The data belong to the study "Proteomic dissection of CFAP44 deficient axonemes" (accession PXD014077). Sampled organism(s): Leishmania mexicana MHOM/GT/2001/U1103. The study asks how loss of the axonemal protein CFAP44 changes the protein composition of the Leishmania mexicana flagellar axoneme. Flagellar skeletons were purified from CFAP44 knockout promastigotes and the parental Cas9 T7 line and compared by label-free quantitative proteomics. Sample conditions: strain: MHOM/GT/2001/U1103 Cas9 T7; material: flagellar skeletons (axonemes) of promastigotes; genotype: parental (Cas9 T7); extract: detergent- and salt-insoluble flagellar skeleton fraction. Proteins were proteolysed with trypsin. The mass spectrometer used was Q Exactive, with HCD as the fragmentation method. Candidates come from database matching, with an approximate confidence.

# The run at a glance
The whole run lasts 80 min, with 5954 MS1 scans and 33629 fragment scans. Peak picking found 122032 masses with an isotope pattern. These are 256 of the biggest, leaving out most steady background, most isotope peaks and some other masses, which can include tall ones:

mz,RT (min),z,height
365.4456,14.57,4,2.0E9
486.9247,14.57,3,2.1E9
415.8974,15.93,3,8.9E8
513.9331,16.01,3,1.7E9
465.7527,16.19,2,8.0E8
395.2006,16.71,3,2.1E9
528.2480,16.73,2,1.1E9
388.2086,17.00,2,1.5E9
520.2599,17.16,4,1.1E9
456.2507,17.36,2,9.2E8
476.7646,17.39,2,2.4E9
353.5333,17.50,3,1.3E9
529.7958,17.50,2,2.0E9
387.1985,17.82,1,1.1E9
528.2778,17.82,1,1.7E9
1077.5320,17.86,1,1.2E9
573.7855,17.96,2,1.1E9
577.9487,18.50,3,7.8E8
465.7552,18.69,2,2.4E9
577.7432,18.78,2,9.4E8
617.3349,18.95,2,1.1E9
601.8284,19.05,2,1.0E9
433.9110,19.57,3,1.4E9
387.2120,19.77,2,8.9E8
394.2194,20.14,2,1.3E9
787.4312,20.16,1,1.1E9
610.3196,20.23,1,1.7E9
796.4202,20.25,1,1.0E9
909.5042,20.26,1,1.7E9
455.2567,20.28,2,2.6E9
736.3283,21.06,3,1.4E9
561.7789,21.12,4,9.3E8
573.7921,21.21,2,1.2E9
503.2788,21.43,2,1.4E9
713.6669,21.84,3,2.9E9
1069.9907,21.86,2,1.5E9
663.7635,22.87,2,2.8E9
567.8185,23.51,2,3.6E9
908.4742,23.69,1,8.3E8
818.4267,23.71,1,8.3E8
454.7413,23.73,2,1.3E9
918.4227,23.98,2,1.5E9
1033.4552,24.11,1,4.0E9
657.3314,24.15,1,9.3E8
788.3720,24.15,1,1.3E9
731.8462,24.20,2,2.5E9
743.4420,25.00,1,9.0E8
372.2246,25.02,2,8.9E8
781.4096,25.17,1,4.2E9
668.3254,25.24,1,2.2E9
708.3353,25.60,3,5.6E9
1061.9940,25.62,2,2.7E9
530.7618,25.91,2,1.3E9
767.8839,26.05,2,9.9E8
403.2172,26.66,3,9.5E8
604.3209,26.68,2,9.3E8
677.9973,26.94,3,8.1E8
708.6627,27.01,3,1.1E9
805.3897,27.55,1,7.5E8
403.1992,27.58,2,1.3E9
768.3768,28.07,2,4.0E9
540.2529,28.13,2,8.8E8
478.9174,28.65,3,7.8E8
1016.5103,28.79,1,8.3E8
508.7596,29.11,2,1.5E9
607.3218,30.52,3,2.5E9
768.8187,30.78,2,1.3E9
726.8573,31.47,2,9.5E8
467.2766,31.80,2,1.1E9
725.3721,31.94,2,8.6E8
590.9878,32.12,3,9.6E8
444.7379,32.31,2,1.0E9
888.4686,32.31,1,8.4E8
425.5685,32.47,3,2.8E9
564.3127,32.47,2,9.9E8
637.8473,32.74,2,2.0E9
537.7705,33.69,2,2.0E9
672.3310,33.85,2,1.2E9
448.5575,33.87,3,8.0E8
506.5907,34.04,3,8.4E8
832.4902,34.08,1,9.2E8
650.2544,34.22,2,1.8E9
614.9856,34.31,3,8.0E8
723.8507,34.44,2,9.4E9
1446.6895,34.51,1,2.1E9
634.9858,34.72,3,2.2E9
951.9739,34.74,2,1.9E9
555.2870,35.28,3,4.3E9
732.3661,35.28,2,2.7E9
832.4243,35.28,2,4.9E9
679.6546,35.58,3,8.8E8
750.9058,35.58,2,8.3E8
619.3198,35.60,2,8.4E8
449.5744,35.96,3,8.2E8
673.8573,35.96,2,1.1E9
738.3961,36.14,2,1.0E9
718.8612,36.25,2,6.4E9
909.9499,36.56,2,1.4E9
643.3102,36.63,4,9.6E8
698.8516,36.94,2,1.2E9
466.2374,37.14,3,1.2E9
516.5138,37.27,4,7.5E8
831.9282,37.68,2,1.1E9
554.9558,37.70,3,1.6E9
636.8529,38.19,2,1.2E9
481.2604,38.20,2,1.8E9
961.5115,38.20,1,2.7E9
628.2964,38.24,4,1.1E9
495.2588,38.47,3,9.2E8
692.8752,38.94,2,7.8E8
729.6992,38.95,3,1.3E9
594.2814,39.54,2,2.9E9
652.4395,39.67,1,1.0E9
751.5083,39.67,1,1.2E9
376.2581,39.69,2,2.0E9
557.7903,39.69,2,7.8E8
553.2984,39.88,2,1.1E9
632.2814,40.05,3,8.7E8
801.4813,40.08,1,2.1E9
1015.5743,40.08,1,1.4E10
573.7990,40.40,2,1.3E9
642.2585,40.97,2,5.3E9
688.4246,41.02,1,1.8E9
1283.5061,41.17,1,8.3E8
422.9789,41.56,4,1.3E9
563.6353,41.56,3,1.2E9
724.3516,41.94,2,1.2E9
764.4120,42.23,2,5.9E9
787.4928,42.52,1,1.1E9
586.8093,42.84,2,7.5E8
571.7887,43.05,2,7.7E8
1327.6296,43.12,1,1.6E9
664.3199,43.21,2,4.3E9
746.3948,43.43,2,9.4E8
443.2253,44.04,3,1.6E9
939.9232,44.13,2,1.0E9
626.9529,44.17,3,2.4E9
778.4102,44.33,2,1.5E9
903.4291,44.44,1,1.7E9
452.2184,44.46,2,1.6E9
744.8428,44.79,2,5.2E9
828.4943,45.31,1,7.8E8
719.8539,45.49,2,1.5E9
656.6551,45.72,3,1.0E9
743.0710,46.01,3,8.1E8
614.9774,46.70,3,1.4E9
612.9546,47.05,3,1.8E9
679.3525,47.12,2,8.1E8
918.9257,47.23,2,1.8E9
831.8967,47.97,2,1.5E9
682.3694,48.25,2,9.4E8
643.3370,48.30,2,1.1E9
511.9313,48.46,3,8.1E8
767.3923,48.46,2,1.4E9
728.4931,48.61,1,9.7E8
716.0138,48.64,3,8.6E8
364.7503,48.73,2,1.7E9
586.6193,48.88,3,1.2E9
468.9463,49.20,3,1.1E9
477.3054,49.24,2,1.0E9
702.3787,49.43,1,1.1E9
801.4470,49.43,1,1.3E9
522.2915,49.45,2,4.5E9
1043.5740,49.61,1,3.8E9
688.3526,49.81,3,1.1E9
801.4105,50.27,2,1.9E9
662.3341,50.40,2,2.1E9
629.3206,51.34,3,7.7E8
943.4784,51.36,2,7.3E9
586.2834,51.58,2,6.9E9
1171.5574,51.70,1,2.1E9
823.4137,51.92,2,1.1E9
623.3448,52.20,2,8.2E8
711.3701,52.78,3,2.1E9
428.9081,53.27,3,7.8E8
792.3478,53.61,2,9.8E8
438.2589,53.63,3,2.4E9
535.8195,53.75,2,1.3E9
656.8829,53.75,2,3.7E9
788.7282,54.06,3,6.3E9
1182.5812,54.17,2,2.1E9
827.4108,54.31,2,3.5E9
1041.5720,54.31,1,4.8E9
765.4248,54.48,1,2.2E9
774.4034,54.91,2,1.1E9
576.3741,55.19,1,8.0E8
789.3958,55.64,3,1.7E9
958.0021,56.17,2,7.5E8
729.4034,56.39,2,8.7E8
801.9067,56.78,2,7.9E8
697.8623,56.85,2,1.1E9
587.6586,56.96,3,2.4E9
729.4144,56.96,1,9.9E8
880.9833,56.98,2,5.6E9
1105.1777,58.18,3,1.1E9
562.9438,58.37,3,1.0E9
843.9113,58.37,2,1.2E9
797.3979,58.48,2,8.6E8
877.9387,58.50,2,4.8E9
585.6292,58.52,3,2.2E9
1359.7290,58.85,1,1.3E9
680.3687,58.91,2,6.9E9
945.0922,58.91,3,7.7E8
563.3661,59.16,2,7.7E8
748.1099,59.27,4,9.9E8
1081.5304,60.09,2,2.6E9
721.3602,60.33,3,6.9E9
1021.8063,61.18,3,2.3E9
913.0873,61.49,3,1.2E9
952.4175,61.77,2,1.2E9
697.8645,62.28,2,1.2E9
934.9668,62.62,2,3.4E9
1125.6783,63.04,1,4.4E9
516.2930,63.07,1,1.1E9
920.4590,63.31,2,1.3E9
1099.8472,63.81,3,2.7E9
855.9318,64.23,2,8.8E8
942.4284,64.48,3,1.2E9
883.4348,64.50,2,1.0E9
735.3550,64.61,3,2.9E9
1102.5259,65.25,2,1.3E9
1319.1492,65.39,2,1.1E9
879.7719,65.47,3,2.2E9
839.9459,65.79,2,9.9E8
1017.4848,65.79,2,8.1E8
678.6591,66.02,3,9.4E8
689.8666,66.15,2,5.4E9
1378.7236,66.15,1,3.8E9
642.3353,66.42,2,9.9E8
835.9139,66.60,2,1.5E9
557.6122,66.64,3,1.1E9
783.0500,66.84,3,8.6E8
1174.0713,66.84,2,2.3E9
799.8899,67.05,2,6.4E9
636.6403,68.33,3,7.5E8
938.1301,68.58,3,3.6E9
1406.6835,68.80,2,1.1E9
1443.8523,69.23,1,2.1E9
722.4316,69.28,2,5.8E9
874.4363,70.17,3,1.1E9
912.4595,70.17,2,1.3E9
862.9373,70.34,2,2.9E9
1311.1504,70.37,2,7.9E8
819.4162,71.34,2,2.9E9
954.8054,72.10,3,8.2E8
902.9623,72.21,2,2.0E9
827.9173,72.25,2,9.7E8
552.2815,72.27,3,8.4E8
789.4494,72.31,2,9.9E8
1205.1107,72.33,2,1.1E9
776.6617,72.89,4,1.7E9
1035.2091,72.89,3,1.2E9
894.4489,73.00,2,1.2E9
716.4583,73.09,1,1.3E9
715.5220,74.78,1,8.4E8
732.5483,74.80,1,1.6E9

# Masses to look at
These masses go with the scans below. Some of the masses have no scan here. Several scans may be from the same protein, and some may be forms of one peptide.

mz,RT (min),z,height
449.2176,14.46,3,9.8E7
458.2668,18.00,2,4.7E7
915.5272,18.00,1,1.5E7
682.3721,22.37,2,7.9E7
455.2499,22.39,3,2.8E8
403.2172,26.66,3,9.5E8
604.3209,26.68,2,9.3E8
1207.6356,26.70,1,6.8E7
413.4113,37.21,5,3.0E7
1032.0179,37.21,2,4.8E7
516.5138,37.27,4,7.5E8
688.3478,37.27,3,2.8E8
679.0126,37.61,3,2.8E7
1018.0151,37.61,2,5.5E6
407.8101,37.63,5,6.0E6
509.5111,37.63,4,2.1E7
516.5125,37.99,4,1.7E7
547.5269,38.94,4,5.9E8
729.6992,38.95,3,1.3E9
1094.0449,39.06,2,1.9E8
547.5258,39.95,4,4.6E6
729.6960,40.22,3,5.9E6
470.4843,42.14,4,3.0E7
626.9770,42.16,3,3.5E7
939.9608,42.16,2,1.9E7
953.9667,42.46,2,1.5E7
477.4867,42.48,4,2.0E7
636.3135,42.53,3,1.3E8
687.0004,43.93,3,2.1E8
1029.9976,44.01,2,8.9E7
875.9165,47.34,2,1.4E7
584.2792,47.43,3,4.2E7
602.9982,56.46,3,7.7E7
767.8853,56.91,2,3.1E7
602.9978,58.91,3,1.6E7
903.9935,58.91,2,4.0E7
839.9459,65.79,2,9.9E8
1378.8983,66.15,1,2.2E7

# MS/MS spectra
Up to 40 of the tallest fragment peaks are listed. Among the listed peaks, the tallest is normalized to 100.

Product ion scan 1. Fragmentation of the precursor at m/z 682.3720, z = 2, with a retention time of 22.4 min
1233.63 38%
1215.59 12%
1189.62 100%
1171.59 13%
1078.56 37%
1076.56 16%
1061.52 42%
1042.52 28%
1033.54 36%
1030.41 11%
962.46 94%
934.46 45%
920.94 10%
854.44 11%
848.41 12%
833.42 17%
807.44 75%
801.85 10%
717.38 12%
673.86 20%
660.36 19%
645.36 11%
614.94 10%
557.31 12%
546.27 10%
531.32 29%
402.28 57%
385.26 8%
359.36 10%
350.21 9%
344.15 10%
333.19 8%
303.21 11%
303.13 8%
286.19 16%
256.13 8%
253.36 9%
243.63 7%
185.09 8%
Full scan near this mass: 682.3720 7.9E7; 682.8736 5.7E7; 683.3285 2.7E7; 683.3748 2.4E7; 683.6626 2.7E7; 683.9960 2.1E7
Sequences that fit:
* LGTERFEEVKR - 99%
Peaks accounted for: 303.21 (y2) | 402.28 (y3) | 531.32 (y4) | 660.36 (y5) | 807.44 (y6) | 557.31 (b5) | 833.42 (b7) | 962.46 (b8) | 1061.52 (b9) | 1189.62 (b10) | 286.19 (y2-NH3) | 385.26 (y3-NH3) | 1233.63 (y10-NH3) | 934.46 (a8) | 1033.54 (a9) | 673.86 (p-NH3++)

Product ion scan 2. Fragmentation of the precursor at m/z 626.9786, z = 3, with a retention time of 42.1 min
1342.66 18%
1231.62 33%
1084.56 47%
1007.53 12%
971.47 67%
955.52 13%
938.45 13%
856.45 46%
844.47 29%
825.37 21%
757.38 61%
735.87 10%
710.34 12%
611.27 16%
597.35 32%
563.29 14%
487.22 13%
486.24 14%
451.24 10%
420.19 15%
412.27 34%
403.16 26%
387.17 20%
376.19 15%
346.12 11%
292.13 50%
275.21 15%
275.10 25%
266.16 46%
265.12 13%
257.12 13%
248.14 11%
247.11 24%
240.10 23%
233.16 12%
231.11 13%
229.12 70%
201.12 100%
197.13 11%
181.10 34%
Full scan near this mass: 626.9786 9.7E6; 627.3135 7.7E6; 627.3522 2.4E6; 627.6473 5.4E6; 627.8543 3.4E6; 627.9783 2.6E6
Sequences that fit:
* VEYQQFLDVC[Carbamidomethyl]GQHKK - 99%
Peaks accounted for: 275.21 (y2) | 412.27 (y3) | 597.35 (y5) | 757.38 (y6) | 856.45 (y7) | 971.47 (y8) | 486.24 (y8++) | 1084.56 (y9) | 1231.62 (y10) | 229.12 (b2) | 1342.66 (y11-NH3) | 201.12 (a2) | 257.12 (internal QQ) | 266.16 (internal HK) | 292.13 (internal YQ) | 346.12 (internal C[Carbamidomethyl]GQ) | 376.19 (internal FLD) | 420.19 (internal YQQ) | 451.24 (internal GQHK)

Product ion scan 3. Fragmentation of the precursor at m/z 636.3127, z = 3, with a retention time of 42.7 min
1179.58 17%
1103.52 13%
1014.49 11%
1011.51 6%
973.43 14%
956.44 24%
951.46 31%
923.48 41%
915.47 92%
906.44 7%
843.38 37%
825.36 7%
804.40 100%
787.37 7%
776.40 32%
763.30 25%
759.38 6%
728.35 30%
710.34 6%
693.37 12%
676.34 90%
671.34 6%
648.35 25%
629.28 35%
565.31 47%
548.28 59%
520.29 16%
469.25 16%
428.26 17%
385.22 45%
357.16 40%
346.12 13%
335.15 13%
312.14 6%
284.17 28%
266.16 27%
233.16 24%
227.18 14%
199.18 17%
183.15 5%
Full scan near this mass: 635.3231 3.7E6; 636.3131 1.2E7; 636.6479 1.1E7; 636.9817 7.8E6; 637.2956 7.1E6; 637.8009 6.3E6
Sequences that fit:
* RVEYQQFLDVC[Carbamidomethyl]GQHK - 99%
Peaks accounted for: 284.17 (y2) | 469.25 (y4) | 629.28 (y5) | 728.35 (y6) | 843.38 (y7) | 1103.52 (y9) | 385.22 (b3) | 548.28 (b4) | 676.34 (b5) | 804.40 (b6) | 951.46 (b7) | 1179.58 (b9) | 266.16 (y2-H2O) | 825.36 (y7-H2O) | 787.37 (b6-NH3) | 520.29 (a4) | 648.35 (a5) | 776.40 (a6) | 923.48 (a7) | 346.12 (internal C[Carbamidomethyl]GQ)

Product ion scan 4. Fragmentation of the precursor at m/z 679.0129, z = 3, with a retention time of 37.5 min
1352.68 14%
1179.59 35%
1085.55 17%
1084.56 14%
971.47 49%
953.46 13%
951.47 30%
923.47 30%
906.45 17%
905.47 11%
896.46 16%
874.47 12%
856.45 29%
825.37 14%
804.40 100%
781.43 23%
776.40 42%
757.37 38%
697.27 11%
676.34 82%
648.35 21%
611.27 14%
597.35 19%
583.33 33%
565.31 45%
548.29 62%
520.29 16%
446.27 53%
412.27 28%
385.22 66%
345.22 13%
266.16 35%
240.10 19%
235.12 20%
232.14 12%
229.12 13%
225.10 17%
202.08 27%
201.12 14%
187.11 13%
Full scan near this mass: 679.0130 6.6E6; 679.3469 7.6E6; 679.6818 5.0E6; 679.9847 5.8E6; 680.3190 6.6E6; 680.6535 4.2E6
Against scan 3, this peptide measures about 128.10 Da heavier. The peaks in common include that scan's b3, b4, b5, b6, b7 and b9. Shifted by that mass: that scan's y2 to 412.27 (y3 here), y4 to 597.35 (y5 here), y5 to 757.37 (y6 here), y6 to 856.45 (y7 here), y7 to 971.47 (y8 here).
Sequences that fit:
* RVEYQQFLDVC[Carbamidomethyl]GQHKK - 99%
Peaks accounted for: 412.27 (y3) | 597.35 (y5) | 757.37 (y6) | 856.45 (y7) | 971.47 (y8) | 1084.56 (y9) | 385.22 (b3) | 548.29 (b4) | 676.34 (b5) | 804.40 (b6) | 951.47 (b7) | 1179.59 (b9) | 953.46 (y8-H2O) | 520.29 (a4) | 648.35 (a5) | 776.40 (a6) | 923.47 (a7) | 201.12 (internal VE-CO) | 229.12 (internal VE) | 266.16 (internal HK)

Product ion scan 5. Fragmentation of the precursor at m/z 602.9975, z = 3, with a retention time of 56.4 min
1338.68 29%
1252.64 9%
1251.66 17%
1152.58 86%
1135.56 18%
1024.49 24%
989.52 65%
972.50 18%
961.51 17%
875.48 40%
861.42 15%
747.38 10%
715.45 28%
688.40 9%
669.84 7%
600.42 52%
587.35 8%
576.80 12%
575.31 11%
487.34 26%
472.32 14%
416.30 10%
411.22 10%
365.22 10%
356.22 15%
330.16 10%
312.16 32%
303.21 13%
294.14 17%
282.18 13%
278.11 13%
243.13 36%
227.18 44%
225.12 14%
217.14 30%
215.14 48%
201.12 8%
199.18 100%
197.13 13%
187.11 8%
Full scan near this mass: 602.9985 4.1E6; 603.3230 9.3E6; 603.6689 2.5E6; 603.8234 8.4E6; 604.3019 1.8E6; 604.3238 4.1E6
Sequences that fit: no confident match

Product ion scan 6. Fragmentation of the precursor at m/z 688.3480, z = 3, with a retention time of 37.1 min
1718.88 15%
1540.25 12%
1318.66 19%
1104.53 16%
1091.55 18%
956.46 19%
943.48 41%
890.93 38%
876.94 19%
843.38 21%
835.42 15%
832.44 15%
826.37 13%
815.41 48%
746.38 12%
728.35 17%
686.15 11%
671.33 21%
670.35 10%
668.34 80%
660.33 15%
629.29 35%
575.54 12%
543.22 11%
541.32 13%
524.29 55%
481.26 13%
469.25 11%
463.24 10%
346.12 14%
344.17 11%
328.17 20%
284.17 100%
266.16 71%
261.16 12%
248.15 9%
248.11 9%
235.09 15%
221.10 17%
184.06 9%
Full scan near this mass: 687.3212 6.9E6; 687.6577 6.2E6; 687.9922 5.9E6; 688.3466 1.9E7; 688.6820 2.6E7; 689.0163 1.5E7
Against scan 3, this peptide measures about 156.11 Da heavier. The peaks in common include that scan's y2, y4, y5, y6 and y7. Moved by the same mass: that scan's b3 to 541.32 (b4 here), b5 to 832.44 (b6 here).
Sequences that fit:
* RRVEYQQFLDVC[Carbamidomethyl]GQHK - 99%
Peaks accounted for: 284.17 (y2) | 469.25 (y4) | 629.29 (y5) | 728.35 (y6) | 843.38 (y7) | 956.46 (y8) | 541.32 (b4) | 832.44 (b6) | 668.34 (b10++) | 266.16 (y2-H2O) | 524.29 (b4-NH3) | 815.41 (b6-NH3) | 943.48 (b7-NH3) | 1318.66 (b10-NH3) | 346.12 (internal C[Carbamidomethyl]GQ)

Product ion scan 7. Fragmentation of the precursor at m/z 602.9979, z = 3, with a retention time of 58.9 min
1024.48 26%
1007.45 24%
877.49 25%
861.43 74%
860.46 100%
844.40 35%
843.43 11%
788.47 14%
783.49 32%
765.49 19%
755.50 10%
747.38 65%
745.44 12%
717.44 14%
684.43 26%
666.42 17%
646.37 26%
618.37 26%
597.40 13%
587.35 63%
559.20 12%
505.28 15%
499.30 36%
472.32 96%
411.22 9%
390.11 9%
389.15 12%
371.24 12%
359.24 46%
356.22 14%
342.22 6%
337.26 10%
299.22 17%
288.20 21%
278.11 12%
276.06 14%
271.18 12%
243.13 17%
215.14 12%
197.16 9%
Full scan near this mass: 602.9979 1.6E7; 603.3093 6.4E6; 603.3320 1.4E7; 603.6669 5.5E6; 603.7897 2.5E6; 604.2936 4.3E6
Sequences that fit:
* KLLELSVYNC[Carbamidomethyl]DLALR - 99%
Peaks accounted for: 288.20 (y2) | 359.24 (y3) | 472.32 (y4) | 587.35 (y5) | 747.38 (y6) | 861.43 (y7) | 1024.48 (y8) | 597.40 (b5) | 684.43 (b6) | 783.49 (b7) | 271.18 (y2-NH3) | 342.22 (y3-NH3) | 844.40 (y7-NH3) | 1007.45 (y8-NH3) | 337.26 (b3-H2O) | 666.42 (b6-H2O) | 765.49 (b7-H2O) | 755.50 (a7) | 215.14 (internal LE-CO) | 243.13 (internal LE) | 276.06 (internal C[Carbamidomethyl]D) | 278.11 (internal YN) | 356.22 (internal LLE) | 389.15 (internal C[Carbamidomethyl]DL) | 390.11 (internal NC[Carbamidomethyl]D)

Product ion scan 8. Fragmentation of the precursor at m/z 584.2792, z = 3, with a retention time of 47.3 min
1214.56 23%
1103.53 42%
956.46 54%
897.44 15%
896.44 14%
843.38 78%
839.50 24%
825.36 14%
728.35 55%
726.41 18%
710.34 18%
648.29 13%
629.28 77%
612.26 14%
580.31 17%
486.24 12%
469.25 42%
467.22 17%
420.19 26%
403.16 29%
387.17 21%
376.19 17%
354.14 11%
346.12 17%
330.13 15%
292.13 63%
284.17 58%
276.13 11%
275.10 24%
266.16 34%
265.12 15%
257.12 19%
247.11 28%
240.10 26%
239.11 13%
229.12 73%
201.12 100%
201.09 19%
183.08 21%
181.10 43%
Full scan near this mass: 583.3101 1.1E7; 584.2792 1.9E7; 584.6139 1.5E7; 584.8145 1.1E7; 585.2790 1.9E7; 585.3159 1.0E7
Against scan 2, the neutral mass is about 128.10 Da lighter. Shared peaks include scan 2's b2. Shifted by that mass: that scan's y3 to 284.17 (y2 here), y5 to 469.25 (y4 here), y6 to 629.28 (y5 here), y7 to 728.35 (y6 here), y8 to 843.38 (y7 here).
Sequences that fit:
* VEYQQFLDVC[Carbamidomethyl]GQHK - 99%
Peaks accounted for: 284.17 (y2) | 469.25 (y4) | 629.28 (y5) | 728.35 (y6) | 843.38 (y7) | 956.46 (y8) | 1103.53 (y9) | 229.12 (b2) | 648.29 (b5) | 266.16 (y2-H2O) | 612.26 (y5-NH3) | 825.36 (y7-H2O) | 1214.56 (y10-NH3) | 201.12 (a2) | 257.12 (internal QQ) | 276.13 (internal QF) | 292.13 (internal YQ) | 346.12 (internal C[Carbamidomethyl]GQ) | 376.19 (internal FLD) | 420.19 (internal YQQ)

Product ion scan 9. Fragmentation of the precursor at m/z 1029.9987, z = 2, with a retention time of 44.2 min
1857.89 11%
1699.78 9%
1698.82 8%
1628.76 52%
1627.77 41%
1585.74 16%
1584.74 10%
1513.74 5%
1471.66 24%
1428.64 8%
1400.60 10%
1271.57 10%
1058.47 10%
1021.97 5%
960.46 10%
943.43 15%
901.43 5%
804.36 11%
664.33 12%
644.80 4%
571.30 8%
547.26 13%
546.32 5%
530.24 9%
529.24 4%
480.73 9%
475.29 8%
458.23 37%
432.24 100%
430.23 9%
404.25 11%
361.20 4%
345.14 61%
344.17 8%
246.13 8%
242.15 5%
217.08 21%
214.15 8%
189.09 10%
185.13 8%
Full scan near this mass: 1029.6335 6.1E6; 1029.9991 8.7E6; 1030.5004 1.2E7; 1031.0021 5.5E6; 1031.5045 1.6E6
Sequences that fit:
* SEQLIAENVDRQEDAWR - 99%
Peaks accounted for: 361.20 (y2) | 432.24 (y3) | 547.26 (y4) | 804.36 (y6) | 960.46 (y7) | 644.80 (y10++) | 217.08 (b2) | 345.14 (b3) | 458.23 (b4) | 571.30 (b5) | 1627.77 (b14) | 1698.82 (b15) | 344.17 (y2-NH3) | 530.24 (y4-NH3) | 943.43 (y7-NH3) | 1058.47 (y8-NH3) | 529.24 (y8-H2O++) | 1271.57 (y10-NH3) | 1400.60 (y11-NH3) | 1471.66 (y12-NH3) | 1584.74 (y13-NH3) | 189.09 (a2) | 430.23 (a4) | 185.13 (internal IA) | 214.15 (internal QL-CO) | 242.15 (internal QL) | 1585.74 (y13-NH3 13C)

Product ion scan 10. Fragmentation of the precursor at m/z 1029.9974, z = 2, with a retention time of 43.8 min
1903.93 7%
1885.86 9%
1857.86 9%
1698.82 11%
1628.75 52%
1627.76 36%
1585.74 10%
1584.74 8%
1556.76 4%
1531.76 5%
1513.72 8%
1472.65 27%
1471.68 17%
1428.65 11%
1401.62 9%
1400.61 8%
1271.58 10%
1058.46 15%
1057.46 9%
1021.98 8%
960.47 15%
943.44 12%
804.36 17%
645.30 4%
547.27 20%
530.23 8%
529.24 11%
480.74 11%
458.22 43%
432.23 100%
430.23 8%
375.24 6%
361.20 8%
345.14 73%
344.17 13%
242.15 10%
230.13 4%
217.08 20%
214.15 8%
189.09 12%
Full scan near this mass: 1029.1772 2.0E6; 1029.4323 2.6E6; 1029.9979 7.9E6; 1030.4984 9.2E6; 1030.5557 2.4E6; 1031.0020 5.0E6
The same precursor as scan 9 and at about the same time. Recurring here: scan 9's b3, b4, b14, y2, y3, y4, y6 and y7.
Sequences that fit:
* SEQLIAENVDRQEDAWR - 99%
Peaks accounted for: 361.20 (y2) | 432.23 (y3) | 547.27 (y4) | 804.36 (y6) | 960.47 (y7) | 217.08 (b2) | 345.14 (b3) | 458.22 (b4) | 1627.76 (b14) | 344.17 (y2-NH3) | 530.23 (y4-NH3) | 943.44 (y7-NH3) | 1058.46 (y8-NH3) | 529.24 (y8-H2O++) | 1271.58 (y10-NH3) | 1400.61 (y11-NH3) | 1584.74 (y13-NH3) | 189.09 (a2) | 430.23 (a4) | 214.15 (internal QL-CO) | 242.15 (internal QL) | 1401.62 (y11-NH3 13C) | 1585.74 (y13-NH3 13C) | 1628.75 (b14 13C)

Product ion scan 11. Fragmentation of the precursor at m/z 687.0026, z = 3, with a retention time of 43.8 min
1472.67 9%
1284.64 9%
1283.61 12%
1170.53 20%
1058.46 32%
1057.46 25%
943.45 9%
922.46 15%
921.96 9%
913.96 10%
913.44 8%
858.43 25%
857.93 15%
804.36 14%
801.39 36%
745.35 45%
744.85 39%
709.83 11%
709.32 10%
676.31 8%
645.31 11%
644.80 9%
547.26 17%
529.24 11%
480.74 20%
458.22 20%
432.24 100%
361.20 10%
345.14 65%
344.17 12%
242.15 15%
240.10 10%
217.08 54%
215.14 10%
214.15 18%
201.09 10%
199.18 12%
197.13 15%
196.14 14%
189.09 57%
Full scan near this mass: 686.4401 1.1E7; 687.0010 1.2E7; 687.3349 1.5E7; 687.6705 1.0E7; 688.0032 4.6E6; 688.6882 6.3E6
The same neutral mass as scan 9, at another charge and at about the same time. Shared peaks include scan 9's b2, b3, b4, y2, y3, y4, y6 and y10++.
Sequences that fit:
* SEQLIAENVDRQEDAWR - 99%
Peaks accounted for: 361.20 (y2) | 432.24 (y3) | 547.26 (y4) | 676.31 (y5) | 804.36 (y6) | 480.74 (y7++) | 644.80 (y10++) | 709.32 (y11++) | 744.85 (y12++) | 801.39 (y13++) | 857.93 (y14++) | 921.96 (y15++) | 217.08 (b2) | 345.14 (b3) | 458.22 (b4) | 344.17 (y2-NH3) | 1058.46 (y8-NH3) | 913.44 (y15-NH3++) | 189.09 (a2) | 201.09 (internal AE) | 214.15 (internal QL-CO) | 242.15 (internal QL) | 529.24 (internal DRQE) | 645.31 (y10++ 13C) | 709.83 (y11++ 13C) | 745.35 (y12++ 13C) | 858.43 (y14++ 13C) | 922.46 (y15++ 13C)

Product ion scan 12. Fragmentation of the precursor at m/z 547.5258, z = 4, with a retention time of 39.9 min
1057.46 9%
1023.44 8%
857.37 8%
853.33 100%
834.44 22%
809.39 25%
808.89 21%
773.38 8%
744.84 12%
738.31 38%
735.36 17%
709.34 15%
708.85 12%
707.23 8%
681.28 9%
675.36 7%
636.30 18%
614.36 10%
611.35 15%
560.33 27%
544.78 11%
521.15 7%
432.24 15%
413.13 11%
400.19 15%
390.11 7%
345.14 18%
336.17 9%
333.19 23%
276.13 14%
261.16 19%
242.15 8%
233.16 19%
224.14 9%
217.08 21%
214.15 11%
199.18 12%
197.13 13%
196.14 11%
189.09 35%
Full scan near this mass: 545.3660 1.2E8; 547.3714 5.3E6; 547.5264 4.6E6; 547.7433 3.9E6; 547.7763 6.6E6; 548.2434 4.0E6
Against scan 11, the neutral mass is about 128.09 Da heavier. Shared peaks include that scan's b2 and b3. Shifted by that mass, divided by the ion's charge: scan 11's y3 to 560.33 (y4 here), y4 to 675.36 (y5 here), y7++ to 544.78 (y8++ here), y10++ to 708.85 (y11++ here), y11++ to 773.38 (y12++ here).
Sequences that fit:
* SEQLIAENVDRQEDAWRK - 90%
Peaks accounted for: 560.33 (y4) | 675.36 (y5) | 544.78 (y8++) | 708.85 (y11++) | 773.38 (y12++) | 808.89 (y13++) | 217.08 (b2) | 345.14 (b3) | 189.09 (a2) | 400.19 (internal DRQ) | 809.39 (y13++ 13C)

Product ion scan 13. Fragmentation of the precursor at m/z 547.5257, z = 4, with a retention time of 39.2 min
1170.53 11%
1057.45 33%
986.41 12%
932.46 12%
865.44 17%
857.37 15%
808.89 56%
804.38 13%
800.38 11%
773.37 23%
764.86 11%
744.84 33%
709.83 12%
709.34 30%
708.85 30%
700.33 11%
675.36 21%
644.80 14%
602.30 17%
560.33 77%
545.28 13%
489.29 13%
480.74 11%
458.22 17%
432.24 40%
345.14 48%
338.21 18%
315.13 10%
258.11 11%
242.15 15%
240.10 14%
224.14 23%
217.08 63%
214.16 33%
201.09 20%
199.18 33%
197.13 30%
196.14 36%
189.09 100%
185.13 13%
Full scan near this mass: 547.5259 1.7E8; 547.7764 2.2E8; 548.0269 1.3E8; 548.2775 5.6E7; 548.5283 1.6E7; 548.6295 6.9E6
Same precursor as scan 12. Recurring here: that scan's b2, b3, y4, y5, y11++, y12++ and y13++.
Sequences that fit:
* SEQLIAENVDRQEDAWRK - 99%
Peaks accounted for: 489.29 (y3) | 560.33 (y4) | 675.36 (y5) | 932.46 (y7) | 602.30 (y9++) | 708.85 (y11++) | 773.37 (y12++) | 808.89 (y13++) | 865.44 (y14++) | 217.08 (b2) | 345.14 (b3) | 458.22 (b4) | 764.86 (y12-NH3++) | 800.38 (y13-NH3++) | 189.09 (a2) | 185.13 (internal IA) | 201.09 (internal AE) | 214.16 (internal QL-CO) | 240.10 (internal EQ-H2O) | 242.15 (internal QL) | 258.11 (internal EQ) | 315.13 (internal AEN)

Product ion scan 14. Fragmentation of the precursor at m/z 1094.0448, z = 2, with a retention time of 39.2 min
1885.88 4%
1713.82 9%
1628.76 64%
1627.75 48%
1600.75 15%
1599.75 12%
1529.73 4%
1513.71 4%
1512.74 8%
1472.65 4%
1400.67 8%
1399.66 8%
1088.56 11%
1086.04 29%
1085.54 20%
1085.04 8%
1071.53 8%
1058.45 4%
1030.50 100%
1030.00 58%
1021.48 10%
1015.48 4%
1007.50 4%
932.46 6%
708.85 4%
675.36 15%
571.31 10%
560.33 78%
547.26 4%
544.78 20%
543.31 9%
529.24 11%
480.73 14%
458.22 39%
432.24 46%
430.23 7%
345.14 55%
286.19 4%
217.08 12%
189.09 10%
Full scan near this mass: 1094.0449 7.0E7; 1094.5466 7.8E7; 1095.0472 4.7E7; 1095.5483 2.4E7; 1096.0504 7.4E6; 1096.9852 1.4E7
The same neutral mass as scan 12, at another charge. Recurring here: scan 12's b2, b3, y4, y5 and y11++.
Sequences that fit:
* SEQLIAENVDRQEDAWRK - 99%
Peaks accounted for: 560.33 (y4) | 675.36 (y5) | 932.46 (y7) | 1088.56 (y8) | 708.85 (y11++) | 217.08 (b2) | 345.14 (b3) | 458.22 (b4) | 571.31 (b5) | 1512.74 (b13) | 1627.75 (b14) | 286.19 (y2-NH3) | 543.31 (y4-NH3) | 1071.53 (y8-NH3) | 1399.66 (y11-NH3) | 1599.75 (y13-NH3) | 189.09 (a2) | 430.23 (a4) | 1085.04 (p-H2O++) | 1085.54 (p-H2O++ 13C) | 1086.04 (p-H2O++ 13C2) | 1400.67 (y11-NH3 13C) | 1600.75 (y13-NH3 13C) | 1628.76 (b14 13C)

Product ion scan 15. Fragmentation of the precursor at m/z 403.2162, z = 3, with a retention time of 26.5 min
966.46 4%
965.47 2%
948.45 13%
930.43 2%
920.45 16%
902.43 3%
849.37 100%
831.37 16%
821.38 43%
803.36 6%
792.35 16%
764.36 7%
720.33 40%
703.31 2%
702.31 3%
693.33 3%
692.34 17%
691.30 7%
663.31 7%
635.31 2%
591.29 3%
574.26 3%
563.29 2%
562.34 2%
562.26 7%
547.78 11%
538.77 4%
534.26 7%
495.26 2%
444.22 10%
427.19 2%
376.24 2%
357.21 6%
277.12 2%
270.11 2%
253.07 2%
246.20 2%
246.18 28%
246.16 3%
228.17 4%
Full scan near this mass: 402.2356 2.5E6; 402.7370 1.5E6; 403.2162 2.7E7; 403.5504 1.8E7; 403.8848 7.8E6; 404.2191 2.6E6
Sequences that fit:
* LGTERFEEVK - 60%
* something else - 40%
Peaks accounted for: 246.18 (y2) | 547.78 (y9++) | 228.17 (y2-H2O) | 357.21 (y3-H2O) | 538.77 (y9-H2O++)

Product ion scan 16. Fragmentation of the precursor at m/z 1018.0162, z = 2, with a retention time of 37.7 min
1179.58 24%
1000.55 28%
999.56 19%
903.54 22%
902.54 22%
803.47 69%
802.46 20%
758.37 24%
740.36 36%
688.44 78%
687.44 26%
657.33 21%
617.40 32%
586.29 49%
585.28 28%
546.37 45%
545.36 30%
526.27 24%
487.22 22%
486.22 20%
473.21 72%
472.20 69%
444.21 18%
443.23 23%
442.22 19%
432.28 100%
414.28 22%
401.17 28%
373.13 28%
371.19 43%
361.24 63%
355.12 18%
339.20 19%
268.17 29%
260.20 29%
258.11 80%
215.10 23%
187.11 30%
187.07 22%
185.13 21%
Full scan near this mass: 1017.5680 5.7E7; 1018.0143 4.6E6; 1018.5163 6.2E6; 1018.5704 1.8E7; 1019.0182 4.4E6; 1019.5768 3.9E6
Sequences that fit:
* RVEYQQFLDVC[Carbamidomethyl]GQHKK - 60%
* something else - 40%
Peaks accounted for: 1179.58 (b9) | 740.36 (y6-NH3)

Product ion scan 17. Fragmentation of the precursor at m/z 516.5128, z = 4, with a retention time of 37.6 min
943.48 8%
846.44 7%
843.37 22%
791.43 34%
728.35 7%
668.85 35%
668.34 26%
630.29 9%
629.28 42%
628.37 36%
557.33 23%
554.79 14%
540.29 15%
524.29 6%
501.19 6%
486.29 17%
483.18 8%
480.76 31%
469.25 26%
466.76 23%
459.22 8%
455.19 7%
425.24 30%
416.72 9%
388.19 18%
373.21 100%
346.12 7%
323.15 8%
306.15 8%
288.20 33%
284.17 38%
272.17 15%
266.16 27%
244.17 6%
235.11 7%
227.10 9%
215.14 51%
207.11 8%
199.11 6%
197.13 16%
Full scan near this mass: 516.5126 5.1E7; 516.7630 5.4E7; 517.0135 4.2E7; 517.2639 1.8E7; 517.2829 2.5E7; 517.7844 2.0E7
The same neutral mass as scan 6, at another charge. Shared peaks include that scan's b10++, y2, y4, y5, y6 and y7.
Sequences that fit:
* RRVEYQQFLDVC[Carbamidomethyl]GQHK - 90%
Peaks accounted for: 284.17 (y2) | 469.25 (y4) | 629.28 (y5) | 728.35 (y6) | 843.37 (y7) | 416.72 (b6++) | 480.76 (b7++) | 668.34 (b10++) | 266.16 (y2-H2O) | 524.29 (b4-NH3) | 943.48 (b7-NH3) | 323.15 (internal GQH) | 346.12 (internal C[Carbamidomethyl]GQ) | 483.18 (internal C[Carbamidomethyl]GQH) | 668.85 (b10++ 13C)

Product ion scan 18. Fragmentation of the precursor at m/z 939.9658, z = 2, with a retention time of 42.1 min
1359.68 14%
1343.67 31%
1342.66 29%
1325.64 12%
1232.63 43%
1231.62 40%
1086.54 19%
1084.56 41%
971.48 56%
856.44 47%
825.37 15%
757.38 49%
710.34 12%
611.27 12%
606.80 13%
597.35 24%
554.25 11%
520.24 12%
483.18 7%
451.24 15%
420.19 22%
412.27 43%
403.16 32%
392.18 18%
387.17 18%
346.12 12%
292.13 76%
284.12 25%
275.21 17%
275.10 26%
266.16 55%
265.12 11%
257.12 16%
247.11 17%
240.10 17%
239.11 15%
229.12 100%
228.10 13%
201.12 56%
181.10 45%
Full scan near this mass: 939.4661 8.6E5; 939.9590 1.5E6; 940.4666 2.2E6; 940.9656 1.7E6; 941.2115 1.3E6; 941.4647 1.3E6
The same neutral mass as scan 2, in a different charge state and at about the same time. Recurring here: that scan's y2, y3, y5, y6, y7, y8, y9 and y10.
Sequences that fit:
* VEYQQFLDVC[Carbamidomethyl]GQHKK - 99%
Peaks accounted for: 275.21 (y2) | 412.27 (y3) | 597.35 (y5) | 757.38 (y6) | 856.44 (y7) | 971.48 (y8) | 1084.56 (y9) | 1231.62 (y10) | 1359.68 (y11) | 229.12 (b2) | 392.18 (b3) | 520.24 (b4) | 1342.66 (y11-NH3) | 201.12 (a2) | 257.12 (internal QQ) | 266.16 (internal HK) | 292.13 (internal YQ) | 346.12 (internal C[Carbamidomethyl]GQ) | 420.19 (internal YQQ) | 451.24 (internal GQHK) | 483.18 (internal C[Carbamidomethyl]GQH) | 1232.63 (y10 13C) | 1343.67 (y11-NH3 13C)

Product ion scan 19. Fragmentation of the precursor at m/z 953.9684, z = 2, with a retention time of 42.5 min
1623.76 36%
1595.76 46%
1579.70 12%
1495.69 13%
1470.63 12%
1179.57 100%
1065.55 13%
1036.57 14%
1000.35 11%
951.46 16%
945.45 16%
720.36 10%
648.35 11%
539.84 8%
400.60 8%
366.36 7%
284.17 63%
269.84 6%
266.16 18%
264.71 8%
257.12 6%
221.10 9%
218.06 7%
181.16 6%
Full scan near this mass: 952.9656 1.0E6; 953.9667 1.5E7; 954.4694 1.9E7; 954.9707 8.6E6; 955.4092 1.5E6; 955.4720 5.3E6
Same neutral mass as scan 3, in a different charge state and at about the same time. The peaks in common include that scan's b7, b9 and y2.
Sequences that fit:
* RVEYQQFLDVC[Carbamidomethyl]GQHK - 90%
Peaks accounted for: 284.17 (y2) | 951.46 (b7) | 1179.57 (b9) | 1495.69 (b12) | 266.16 (y2-H2O) | 945.45 (p-NH3++) | 218.06 (internal C[Carbamidomethyl]G) | 257.12 (internal QQ)

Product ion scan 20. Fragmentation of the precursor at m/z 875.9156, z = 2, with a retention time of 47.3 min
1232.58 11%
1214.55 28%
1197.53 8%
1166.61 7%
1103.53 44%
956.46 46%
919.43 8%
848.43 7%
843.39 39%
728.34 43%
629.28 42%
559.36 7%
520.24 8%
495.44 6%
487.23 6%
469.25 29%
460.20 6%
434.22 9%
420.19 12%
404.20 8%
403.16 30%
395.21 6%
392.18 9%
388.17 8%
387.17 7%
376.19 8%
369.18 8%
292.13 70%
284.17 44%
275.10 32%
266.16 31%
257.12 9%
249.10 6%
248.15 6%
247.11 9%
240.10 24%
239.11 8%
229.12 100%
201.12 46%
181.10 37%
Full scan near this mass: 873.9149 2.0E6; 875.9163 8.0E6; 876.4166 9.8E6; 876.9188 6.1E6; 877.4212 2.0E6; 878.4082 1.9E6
The same neutral mass as scan 8, in a different charge state and at about the same time. Recurring here: scan 8's b2, y2, y4, y5, y6, y7, y8 and y9.
Sequences that fit:
* VEYQQFLDVC[Carbamidomethyl]GQHK - 99%
Peaks accounted for: 284.17 (y2) | 469.25 (y4) | 629.28 (y5) | 728.34 (y6) | 843.39 (y7) | 956.46 (y8) | 1103.53 (y9) | 229.12 (b2) | 392.18 (b3) | 520.24 (b4) | 266.16 (y2-H2O) | 395.21 (y3-NH3) | 1214.55 (y10-NH3) | 201.12 (a2) | 257.12 (internal QQ) | 292.13 (internal YQ) | 376.19 (internal FLD) | 420.19 (internal YQQ)

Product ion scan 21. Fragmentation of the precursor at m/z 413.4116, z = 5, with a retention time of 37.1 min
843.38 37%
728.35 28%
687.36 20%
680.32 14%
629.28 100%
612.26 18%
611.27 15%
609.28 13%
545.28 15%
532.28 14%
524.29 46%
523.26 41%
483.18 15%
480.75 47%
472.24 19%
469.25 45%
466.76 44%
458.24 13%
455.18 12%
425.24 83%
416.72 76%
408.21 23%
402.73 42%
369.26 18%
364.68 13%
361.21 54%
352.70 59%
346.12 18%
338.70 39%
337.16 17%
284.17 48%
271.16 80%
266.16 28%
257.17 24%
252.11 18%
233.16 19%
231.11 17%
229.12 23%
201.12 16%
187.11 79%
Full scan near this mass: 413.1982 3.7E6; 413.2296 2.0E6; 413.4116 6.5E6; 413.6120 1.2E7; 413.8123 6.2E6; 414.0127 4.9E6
Same neutral mass as scan 17, in a different charge state. Shared peaks include that scan's b6++, b7++, y2, y4, y5, y6 and y7.
Sequences that fit:
* RRVEYQQFLDVC[Carbamidomethyl]GQHK - 99%
Peaks accounted for: 284.17 (y2) | 469.25 (y4) | 629.28 (y5) | 728.35 (y6) | 364.68 (y6++) | 843.38 (y7) | 680.32 (y11++) | 271.16 (b4++) | 352.70 (b5++) | 416.72 (b6++) | 480.75 (b7++) | 266.16 (y2-H2O) | 612.26 (y5-NH3) | 524.29 (b4-NH3) | 687.36 (b5-NH3) | 408.21 (b6-NH3++) | 472.24 (b7-NH3++) | 545.28 (b8-H2O++) | 201.12 (internal VE-CO) | 229.12 (internal VE) | 346.12 (internal C[Carbamidomethyl]GQ) | 483.18 (internal C[Carbamidomethyl]GQH)

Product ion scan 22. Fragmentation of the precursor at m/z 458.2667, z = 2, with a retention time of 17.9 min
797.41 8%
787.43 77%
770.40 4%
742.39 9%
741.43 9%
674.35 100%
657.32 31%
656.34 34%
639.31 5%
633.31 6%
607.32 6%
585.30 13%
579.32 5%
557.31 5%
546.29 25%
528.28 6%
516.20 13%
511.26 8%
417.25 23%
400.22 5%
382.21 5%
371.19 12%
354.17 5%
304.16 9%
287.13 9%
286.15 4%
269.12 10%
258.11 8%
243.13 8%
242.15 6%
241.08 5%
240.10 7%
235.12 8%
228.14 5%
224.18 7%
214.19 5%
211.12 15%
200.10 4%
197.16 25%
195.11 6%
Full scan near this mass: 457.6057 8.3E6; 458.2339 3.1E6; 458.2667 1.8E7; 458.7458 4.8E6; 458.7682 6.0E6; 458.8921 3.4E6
Sequences that fit:
* KIQELER - 99%
Peaks accounted for: 304.16 (y2) | 417.25 (y3) | 546.29 (y4) | 674.35 (y5) | 787.43 (y6) | 286.15 (y2-H2O) | 287.13 (y2-NH3) | 400.22 (y3-NH3) | 528.28 (y4-H2O) | 656.34 (y5-H2O) | 657.32 (y5-NH3) | 770.40 (y6-NH3) | 224.18 (b2-H2O) | 214.19 (a2) | 240.10 (internal QE-H2O) | 242.15 (internal IQ) | 243.13 (internal EL) | 258.11 (internal QE) | 371.19 (internal IQE)

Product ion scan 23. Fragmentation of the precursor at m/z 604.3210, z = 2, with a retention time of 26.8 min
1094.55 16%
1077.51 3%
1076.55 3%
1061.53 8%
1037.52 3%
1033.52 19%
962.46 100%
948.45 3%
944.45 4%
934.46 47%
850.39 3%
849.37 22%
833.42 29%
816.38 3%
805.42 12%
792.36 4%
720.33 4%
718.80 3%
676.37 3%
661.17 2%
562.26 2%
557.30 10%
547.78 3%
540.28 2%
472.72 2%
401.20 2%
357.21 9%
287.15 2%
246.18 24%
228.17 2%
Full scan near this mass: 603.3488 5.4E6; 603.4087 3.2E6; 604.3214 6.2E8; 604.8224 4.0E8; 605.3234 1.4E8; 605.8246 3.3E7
Against scan 1, the neutral mass is about 156.10 Da lighter. Shared peaks include scan 1's b5, b7, b8 and b9. Shifted by that mass: that scan's y3 to 246.18 (y2 here).
Sequences that fit:
* LGTERFEEVK - 99%
Peaks accounted for: 246.18 (y2) | 1037.52 (y8) | 1094.55 (y9) | 547.78 (y9++) | 401.20 (b4) | 557.30 (b5) | 833.42 (b7) | 962.46 (b8) | 1061.53 (b9) | 228.17 (y2-H2O) | 357.21 (y3-H2O) | 1076.55 (y9-H2O) | 540.28 (b5-NH3) | 944.45 (b8-H2O) | 472.72 (b8-H2O++) | 805.42 (a7) | 934.46 (a8)

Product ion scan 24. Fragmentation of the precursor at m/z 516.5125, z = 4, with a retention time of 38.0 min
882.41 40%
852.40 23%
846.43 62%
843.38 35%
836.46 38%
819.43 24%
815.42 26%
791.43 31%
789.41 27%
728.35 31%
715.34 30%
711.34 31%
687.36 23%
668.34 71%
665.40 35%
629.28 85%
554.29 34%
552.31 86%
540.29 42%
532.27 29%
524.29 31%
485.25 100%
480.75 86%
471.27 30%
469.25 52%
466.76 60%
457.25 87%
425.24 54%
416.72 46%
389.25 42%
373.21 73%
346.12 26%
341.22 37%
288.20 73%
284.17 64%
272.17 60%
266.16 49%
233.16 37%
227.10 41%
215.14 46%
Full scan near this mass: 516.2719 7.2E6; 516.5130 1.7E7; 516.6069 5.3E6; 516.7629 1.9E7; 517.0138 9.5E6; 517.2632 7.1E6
Same neutral mass as scan 21, in a different charge state. The peaks in common include that scan's b6++, b7++, y2, y4, y5, y6 and y7.
Sequences that fit:
* RRVEYQQFLDVC[Carbamidomethyl]GQHK - 99%
Peaks accounted for: 284.17 (y2) | 469.25 (y4) | 629.28 (y5) | 728.35 (y6) | 843.38 (y7) | 416.72 (b6++) | 480.75 (b7++) | 554.29 (b8++) | 668.34 (b10++) | 532.27 (b12+++) | 266.16 (y2-H2O) | 524.29 (b4-NH3) | 687.36 (b5-NH3) | 815.42 (b6-NH3) | 346.12 (internal C[Carbamidomethyl]GQ)

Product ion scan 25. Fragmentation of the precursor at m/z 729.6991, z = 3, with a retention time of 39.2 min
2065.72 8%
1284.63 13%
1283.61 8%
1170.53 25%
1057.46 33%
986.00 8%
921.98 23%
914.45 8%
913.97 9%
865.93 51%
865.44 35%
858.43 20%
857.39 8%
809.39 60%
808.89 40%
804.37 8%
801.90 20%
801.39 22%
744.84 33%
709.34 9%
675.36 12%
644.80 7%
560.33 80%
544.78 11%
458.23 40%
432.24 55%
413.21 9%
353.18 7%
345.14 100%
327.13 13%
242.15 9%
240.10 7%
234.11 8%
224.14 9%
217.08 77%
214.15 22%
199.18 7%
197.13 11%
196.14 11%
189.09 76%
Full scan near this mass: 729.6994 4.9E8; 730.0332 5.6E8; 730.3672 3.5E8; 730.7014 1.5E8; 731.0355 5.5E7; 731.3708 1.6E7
Same neutral mass as scan 14, at another charge and at about the same time. Recurring here: that scan's b2, b3, b4, y4 and y5.
Sequences that fit:
* SEQLIAENVDRQEDAWRK - 90%
Peaks accounted for: 560.33 (y4) | 675.36 (y5) | 544.78 (y8++) | 808.89 (y13++) | 865.44 (y14++) | 921.98 (y15++) | 986.00 (y16++) | 217.08 (b2) | 345.14 (b3) | 458.23 (b4) | 914.45 (y7-H2O) | 327.13 (b3-H2O) | 189.09 (a2) | 214.15 (internal QL-CO) | 242.15 (internal QL) | 809.39 (y13++ 13C) | 865.93 (y14++ 13C)

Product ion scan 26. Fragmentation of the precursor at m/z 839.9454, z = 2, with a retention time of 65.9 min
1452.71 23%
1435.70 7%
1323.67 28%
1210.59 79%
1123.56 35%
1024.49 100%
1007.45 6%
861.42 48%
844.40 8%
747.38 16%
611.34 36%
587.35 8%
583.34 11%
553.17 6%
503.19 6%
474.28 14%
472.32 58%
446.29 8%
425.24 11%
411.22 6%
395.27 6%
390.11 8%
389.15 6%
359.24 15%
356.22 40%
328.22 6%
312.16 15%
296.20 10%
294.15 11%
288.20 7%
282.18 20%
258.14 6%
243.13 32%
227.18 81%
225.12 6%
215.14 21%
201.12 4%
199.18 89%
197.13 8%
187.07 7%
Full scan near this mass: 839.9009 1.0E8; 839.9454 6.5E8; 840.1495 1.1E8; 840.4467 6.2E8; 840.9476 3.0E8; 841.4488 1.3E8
Against scan 7, the neutral mass is about 128.10 Da lighter. Recurring here: that scan's y2, y3, y4, y5, y6, y7 and y8.
Sequences that fit:
* LLELSVYNC[Carbamidomethyl]DLALR - 99%
Peaks accounted for: 288.20 (y2) | 359.24 (y3) | 472.32 (y4) | 587.35 (y5) | 747.38 (y6) | 861.42 (y7) | 1024.49 (y8) | 1123.56 (y9) | 1210.59 (y10) | 1323.67 (y11) | 1452.71 (y12) | 227.18 (b2) | 356.22 (b3) | 844.40 (y7-NH3) | 199.18 (a2) | 328.22 (a3) | 201.12 (internal LS) | 215.14 (internal LE-CO) | 225.12 (internal LE-H2O) | 243.13 (internal LE) | 389.15 (internal C[Carbamidomethyl]DL) | 390.11 (internal NC[Carbamidomethyl]D) | 503.19 (internal NC[Carbamidomethyl]DL) | 553.17 (internal YNC[Carbamidomethyl]D)

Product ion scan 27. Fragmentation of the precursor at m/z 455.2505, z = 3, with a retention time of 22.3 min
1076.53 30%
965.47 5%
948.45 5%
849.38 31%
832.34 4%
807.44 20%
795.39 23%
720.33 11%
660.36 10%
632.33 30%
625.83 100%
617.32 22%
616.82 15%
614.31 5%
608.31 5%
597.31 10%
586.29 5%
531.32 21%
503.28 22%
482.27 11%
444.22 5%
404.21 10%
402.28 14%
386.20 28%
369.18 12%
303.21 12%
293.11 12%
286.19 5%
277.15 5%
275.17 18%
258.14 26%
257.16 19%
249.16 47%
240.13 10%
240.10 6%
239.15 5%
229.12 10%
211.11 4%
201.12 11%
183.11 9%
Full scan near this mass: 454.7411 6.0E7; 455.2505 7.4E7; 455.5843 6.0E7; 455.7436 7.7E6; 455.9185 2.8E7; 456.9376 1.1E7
Same neutral mass as scan 1, at another charge and at about the same time. Shared peaks include scan 1's y2, y3, y4, y5 and y6.
Sequences that fit:
* LGTERFEEVKR - 99%
Peaks accounted for: 303.21 (y2) | 402.28 (y3) | 531.32 (y4) | 660.36 (y5) | 807.44 (y6) | 482.27 (y7++) | 597.31 (y9++) | 625.83 (y10++) | 286.19 (y2-NH3) | 257.16 (y4-H2O++) | 616.82 (y10-H2O++) | 617.32 (y10-NH3++) | 444.22 (internal GTER)

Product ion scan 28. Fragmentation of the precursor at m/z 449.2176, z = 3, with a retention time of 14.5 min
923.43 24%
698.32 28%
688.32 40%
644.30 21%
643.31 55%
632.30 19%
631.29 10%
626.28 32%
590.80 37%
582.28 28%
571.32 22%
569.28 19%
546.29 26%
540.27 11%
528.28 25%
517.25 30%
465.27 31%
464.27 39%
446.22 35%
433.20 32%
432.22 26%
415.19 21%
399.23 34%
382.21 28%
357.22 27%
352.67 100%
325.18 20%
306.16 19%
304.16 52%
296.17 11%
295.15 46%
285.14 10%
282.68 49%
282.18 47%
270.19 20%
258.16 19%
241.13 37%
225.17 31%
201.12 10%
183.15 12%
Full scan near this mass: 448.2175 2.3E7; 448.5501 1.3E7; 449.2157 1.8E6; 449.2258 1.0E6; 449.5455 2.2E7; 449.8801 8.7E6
Sequences that fit:
* RIEENDREER - 90%
Peaks accounted for: 304.16 (y2) | 433.20 (y3) | 295.15 (y4++) | 352.67 (y5++) | 270.19 (b2) | 399.23 (b3) | 528.28 (b4) | 415.19 (y3-H2O) | 382.21 (b3-NH3)

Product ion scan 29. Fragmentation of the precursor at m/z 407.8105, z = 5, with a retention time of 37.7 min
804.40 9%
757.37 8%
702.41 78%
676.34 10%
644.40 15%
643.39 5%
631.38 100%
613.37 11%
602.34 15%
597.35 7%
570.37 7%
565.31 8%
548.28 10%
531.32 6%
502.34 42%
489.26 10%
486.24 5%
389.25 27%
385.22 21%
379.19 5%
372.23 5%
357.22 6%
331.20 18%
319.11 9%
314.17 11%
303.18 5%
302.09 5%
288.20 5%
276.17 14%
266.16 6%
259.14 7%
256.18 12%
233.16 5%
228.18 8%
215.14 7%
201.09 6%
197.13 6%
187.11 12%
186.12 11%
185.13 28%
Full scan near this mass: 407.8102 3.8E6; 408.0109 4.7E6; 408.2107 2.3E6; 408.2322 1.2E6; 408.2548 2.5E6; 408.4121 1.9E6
The same neutral mass as scan 4, at another charge and at about the same time. Shared peaks include that scan's b3, b4, b5, b6, y5 and y6.
Sequences that fit:
* RVEYQQFLDVC[Carbamidomethyl]GQHKK - 99%
Peaks accounted for: 597.35 (y5) | 757.37 (y6) | 379.19 (y6++) | 486.24 (y8++) | 256.18 (b2) | 385.22 (b3) | 548.28 (b4) | 676.34 (b5) | 804.40 (b6) | 228.18 (a2) | 357.22 (a3)
Probable co-eluting peptide: LAELLTR (2+), giving 185.13 (b2) | 276.17 (y2) | 314.17 (b3) | 389.25 (y3) | 502.34 (y4) | 631.38 (y5) | 702.41 (y6)

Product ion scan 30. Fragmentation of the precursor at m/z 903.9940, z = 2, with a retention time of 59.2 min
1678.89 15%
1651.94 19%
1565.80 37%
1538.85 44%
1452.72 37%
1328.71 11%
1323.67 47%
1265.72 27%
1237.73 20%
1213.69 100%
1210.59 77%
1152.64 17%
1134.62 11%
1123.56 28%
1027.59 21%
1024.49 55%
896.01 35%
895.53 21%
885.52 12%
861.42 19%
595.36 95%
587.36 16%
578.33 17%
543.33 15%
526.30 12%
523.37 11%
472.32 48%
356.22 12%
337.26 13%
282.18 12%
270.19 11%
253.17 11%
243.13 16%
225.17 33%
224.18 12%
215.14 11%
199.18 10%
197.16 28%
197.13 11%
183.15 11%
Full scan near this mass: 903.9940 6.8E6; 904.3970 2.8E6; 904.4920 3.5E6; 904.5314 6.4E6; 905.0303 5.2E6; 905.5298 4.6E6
The same neutral mass as scan 7, at another charge and at about the same time. The peaks in common include scan 7's y4, y5, y7 and y8.
Sequences that fit:
* KLLELSVYNC[Carbamidomethyl]DLALR - 99%
Peaks accounted for: 472.32 (y4) | 587.36 (y5) | 861.42 (y7) | 1024.49 (y8) | 1123.56 (y9) | 1210.59 (y10) | 1323.67 (y11) | 1452.72 (y12) | 1565.80 (y13) | 1678.89 (y14) | 224.18 (b2-H2O) | 337.26 (b3-H2O) | 356.22 (internal LLE)
Probable co-eluting peptide: RLPIDSVAAAASLPAISR (2+), giving 270.19 (b2) | 543.33 (y5) | 595.36 (b5) | 1027.59 (y11) | 1152.64 (b12) | 1213.69 (y13) | 1265.72 (b13) | 1328.71 (y14) | 1538.85 (y16) | 1651.94 (y17)

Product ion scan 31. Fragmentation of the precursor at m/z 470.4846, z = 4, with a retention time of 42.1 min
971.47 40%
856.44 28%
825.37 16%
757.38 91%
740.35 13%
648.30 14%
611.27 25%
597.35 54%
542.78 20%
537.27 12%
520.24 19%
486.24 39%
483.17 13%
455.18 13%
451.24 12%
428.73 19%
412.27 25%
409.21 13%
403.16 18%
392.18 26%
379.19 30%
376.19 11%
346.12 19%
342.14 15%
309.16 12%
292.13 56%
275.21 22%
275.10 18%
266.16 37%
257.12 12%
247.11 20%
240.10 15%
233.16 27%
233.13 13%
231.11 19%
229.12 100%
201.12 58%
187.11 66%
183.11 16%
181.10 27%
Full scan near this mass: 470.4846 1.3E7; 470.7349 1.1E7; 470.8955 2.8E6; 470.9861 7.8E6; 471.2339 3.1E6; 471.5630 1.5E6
The same neutral mass as scan 2, in a different charge state and at about the same time. Shared peaks include scan 2's b2, y2, y3, y5, y6, y7, y8 and y8++.
Sequences that fit:
* VEYQQFLDVC[Carbamidomethyl]GQHKK - 99%
Peaks accounted for: 275.21 (y2) | 412.27 (y3) | 597.35 (y5) | 757.38 (y6) | 379.19 (y6++) | 856.44 (y7) | 428.73 (y7++) | 971.47 (y8) | 486.24 (y8++) | 542.78 (y9++) | 229.12 (b2) | 392.18 (b3) | 520.24 (b4) | 648.30 (b5) | 740.35 (y6-NH3) | 201.12 (a2) | 257.12 (internal QQ) | 266.16 (internal HK) | 292.13 (internal YQ) | 346.12 (internal C[Carbamidomethyl]GQ) | 376.19 (internal FLD) | 451.24 (internal GQHK) | 483.17 (internal C[Carbamidomethyl]GQH)

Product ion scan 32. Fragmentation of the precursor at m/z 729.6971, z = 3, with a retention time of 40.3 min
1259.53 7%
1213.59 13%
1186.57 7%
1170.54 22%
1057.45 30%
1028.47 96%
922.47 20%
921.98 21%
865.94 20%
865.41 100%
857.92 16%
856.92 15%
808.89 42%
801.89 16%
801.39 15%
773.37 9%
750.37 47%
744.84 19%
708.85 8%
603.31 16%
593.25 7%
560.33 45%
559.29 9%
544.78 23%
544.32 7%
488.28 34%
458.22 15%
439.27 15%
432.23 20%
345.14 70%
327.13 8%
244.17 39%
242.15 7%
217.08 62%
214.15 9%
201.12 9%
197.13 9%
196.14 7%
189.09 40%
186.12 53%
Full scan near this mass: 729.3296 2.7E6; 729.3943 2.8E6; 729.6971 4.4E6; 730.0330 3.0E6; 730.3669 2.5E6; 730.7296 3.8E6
The same neutral mass as scan 13, in a different charge state. The peaks in common include that scan's b2, b3, b4, y4, y11++, y12++ and y13++.
Sequences that fit:
* SEQLIAENVDRQEDAWRK - 90%
Peaks accounted for: 560.33 (y4) | 544.78 (y8++) | 708.85 (y11++) | 773.37 (y12++) | 808.89 (y13++) | 921.98 (y15++) | 217.08 (b2) | 345.14 (b3) | 458.22 (b4) | 1186.57 (y9-NH3) | 856.92 (y14-NH3++) | 327.13 (b3-H2O) | 189.09 (a2)

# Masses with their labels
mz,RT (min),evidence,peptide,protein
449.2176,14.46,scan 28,RIEENDREER,Paraflagellar rod protein 2C (E9AQV6)
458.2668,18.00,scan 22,KIQELER,Paraflagellar rod protein 2C (E9AQV6)
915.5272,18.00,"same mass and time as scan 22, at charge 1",KIQELER,Paraflagellar rod protein 2C (E9AQV6)
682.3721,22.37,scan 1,LGTERFEEVKR,Paraflagellar rod protein 2C (E9AQV6)
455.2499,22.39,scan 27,LGTERFEEVKR,Paraflagellar rod protein 2C (E9AQV6)
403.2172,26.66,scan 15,LGTERFEEVK (uncertain),"Paraflagellar rod protein 2C (E9AQV6), if the peptide is right"
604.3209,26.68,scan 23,LGTERFEEVK,Paraflagellar rod protein 2C (E9AQV6)
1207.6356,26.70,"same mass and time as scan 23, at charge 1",LGTERFEEVK,Paraflagellar rod protein 2C (E9AQV6)
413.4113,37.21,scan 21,RRVEYQQFLDVC[Carbamidomethyl]GQHK,Paraflagellar rod protein 2C (E9AQV6)
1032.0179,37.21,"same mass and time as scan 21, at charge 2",RRVEYQQFLDVC[Carbamidomethyl]GQHK,Paraflagellar rod protein 2C (E9AQV6)
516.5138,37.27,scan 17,RRVEYQQFLDVC[Carbamidomethyl]GQHK,Paraflagellar rod protein 2C (E9AQV6)
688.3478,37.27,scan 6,RRVEYQQFLDVC[Carbamidomethyl]GQHK,Paraflagellar rod protein 2C (E9AQV6)
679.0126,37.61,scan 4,RVEYQQFLDVC[Carbamidomethyl]GQHKK,Paraflagellar rod protein 2C (E9AQV6)
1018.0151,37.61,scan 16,RVEYQQFLDVC[Carbamidomethyl]GQHKK (uncertain),"Paraflagellar rod protein 2C (E9AQV6), if the peptide is right"
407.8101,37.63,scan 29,RVEYQQFLDVC[Carbamidomethyl]GQHKK,Paraflagellar rod protein 2C (E9AQV6)
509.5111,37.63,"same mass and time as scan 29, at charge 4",RVEYQQFLDVC[Carbamidomethyl]GQHKK,Paraflagellar rod protein 2C (E9AQV6)
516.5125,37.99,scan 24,RRVEYQQFLDVC[Carbamidomethyl]GQHK,Paraflagellar rod protein 2C (E9AQV6)
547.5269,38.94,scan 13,SEQLIAENVDRQEDAWRK,Paraflagellar rod protein 2C (E9AQV6)
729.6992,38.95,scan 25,SEQLIAENVDRQEDAWRK,Paraflagellar rod protein 2C (E9AQV6)
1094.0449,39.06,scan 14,SEQLIAENVDRQEDAWRK,Paraflagellar rod protein 2C (E9AQV6)
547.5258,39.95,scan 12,SEQLIAENVDRQEDAWRK,Paraflagellar rod protein 2C (E9AQV6)
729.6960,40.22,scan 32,SEQLIAENVDRQEDAWRK,Paraflagellar rod protein 2C (E9AQV6)
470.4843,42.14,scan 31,VEYQQFLDVC[Carbamidomethyl]GQHKK,Paraflagellar rod protein 2C (E9AQV6)
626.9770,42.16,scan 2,VEYQQFLDVC[Carbamidomethyl]GQHKK,Paraflagellar rod protein 2C (E9AQV6)
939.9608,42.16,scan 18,VEYQQFLDVC[Carbamidomethyl]GQHKK,Paraflagellar rod protein 2C (E9AQV6)
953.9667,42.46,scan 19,RVEYQQFLDVC[Carbamidomethyl]GQHK,Paraflagellar rod protein 2C (E9AQV6)
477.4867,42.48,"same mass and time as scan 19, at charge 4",RVEYQQFLDVC[Carbamidomethyl]GQHK,Paraflagellar rod protein 2C (E9AQV6)
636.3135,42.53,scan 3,RVEYQQFLDVC[Carbamidomethyl]GQHK,Paraflagellar rod protein 2C (E9AQV6)
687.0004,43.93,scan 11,SEQLIAENVDRQEDAWR,Paraflagellar rod protein 2C (E9AQV6)
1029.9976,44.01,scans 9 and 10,SEQLIAENVDRQEDAWR,Paraflagellar rod protein 2C (E9AQV6)
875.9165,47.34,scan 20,VEYQQFLDVC[Carbamidomethyl]GQHK,Paraflagellar rod protein 2C (E9AQV6)
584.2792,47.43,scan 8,VEYQQFLDVC[Carbamidomethyl]GQHK,Paraflagellar rod protein 2C (E9AQV6)
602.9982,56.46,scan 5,unknown,-
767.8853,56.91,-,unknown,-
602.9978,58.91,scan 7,KLLELSVYNC[Carbamidomethyl]DLALR,Paraflagellar rod protein 2C (E9AQV6)
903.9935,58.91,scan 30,KLLELSVYNC[Carbamidomethyl]DLALR,Paraflagellar rod protein 2C (E9AQV6)
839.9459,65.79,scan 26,LLELSVYNC[Carbamidomethyl]DLALR,Paraflagellar rod protein 2C (E9AQV6)
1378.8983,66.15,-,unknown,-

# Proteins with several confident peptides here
- Scans 1, 2, 3, 4, 6, 7, 8, 9, 10, 11, 12, 13, 14, 17, 18, 19, 20, 21, 22, 23, 24, 25, 26, 27, 28, 29, 30, 31 and 32: 13 peptides of Paraflagellar rod protein 2C (LMXM_16_1430, E9AQV6). These scans cover residues 394-417 and 422-473 of its 668 residues. Scans 15 and 16 may belong here too.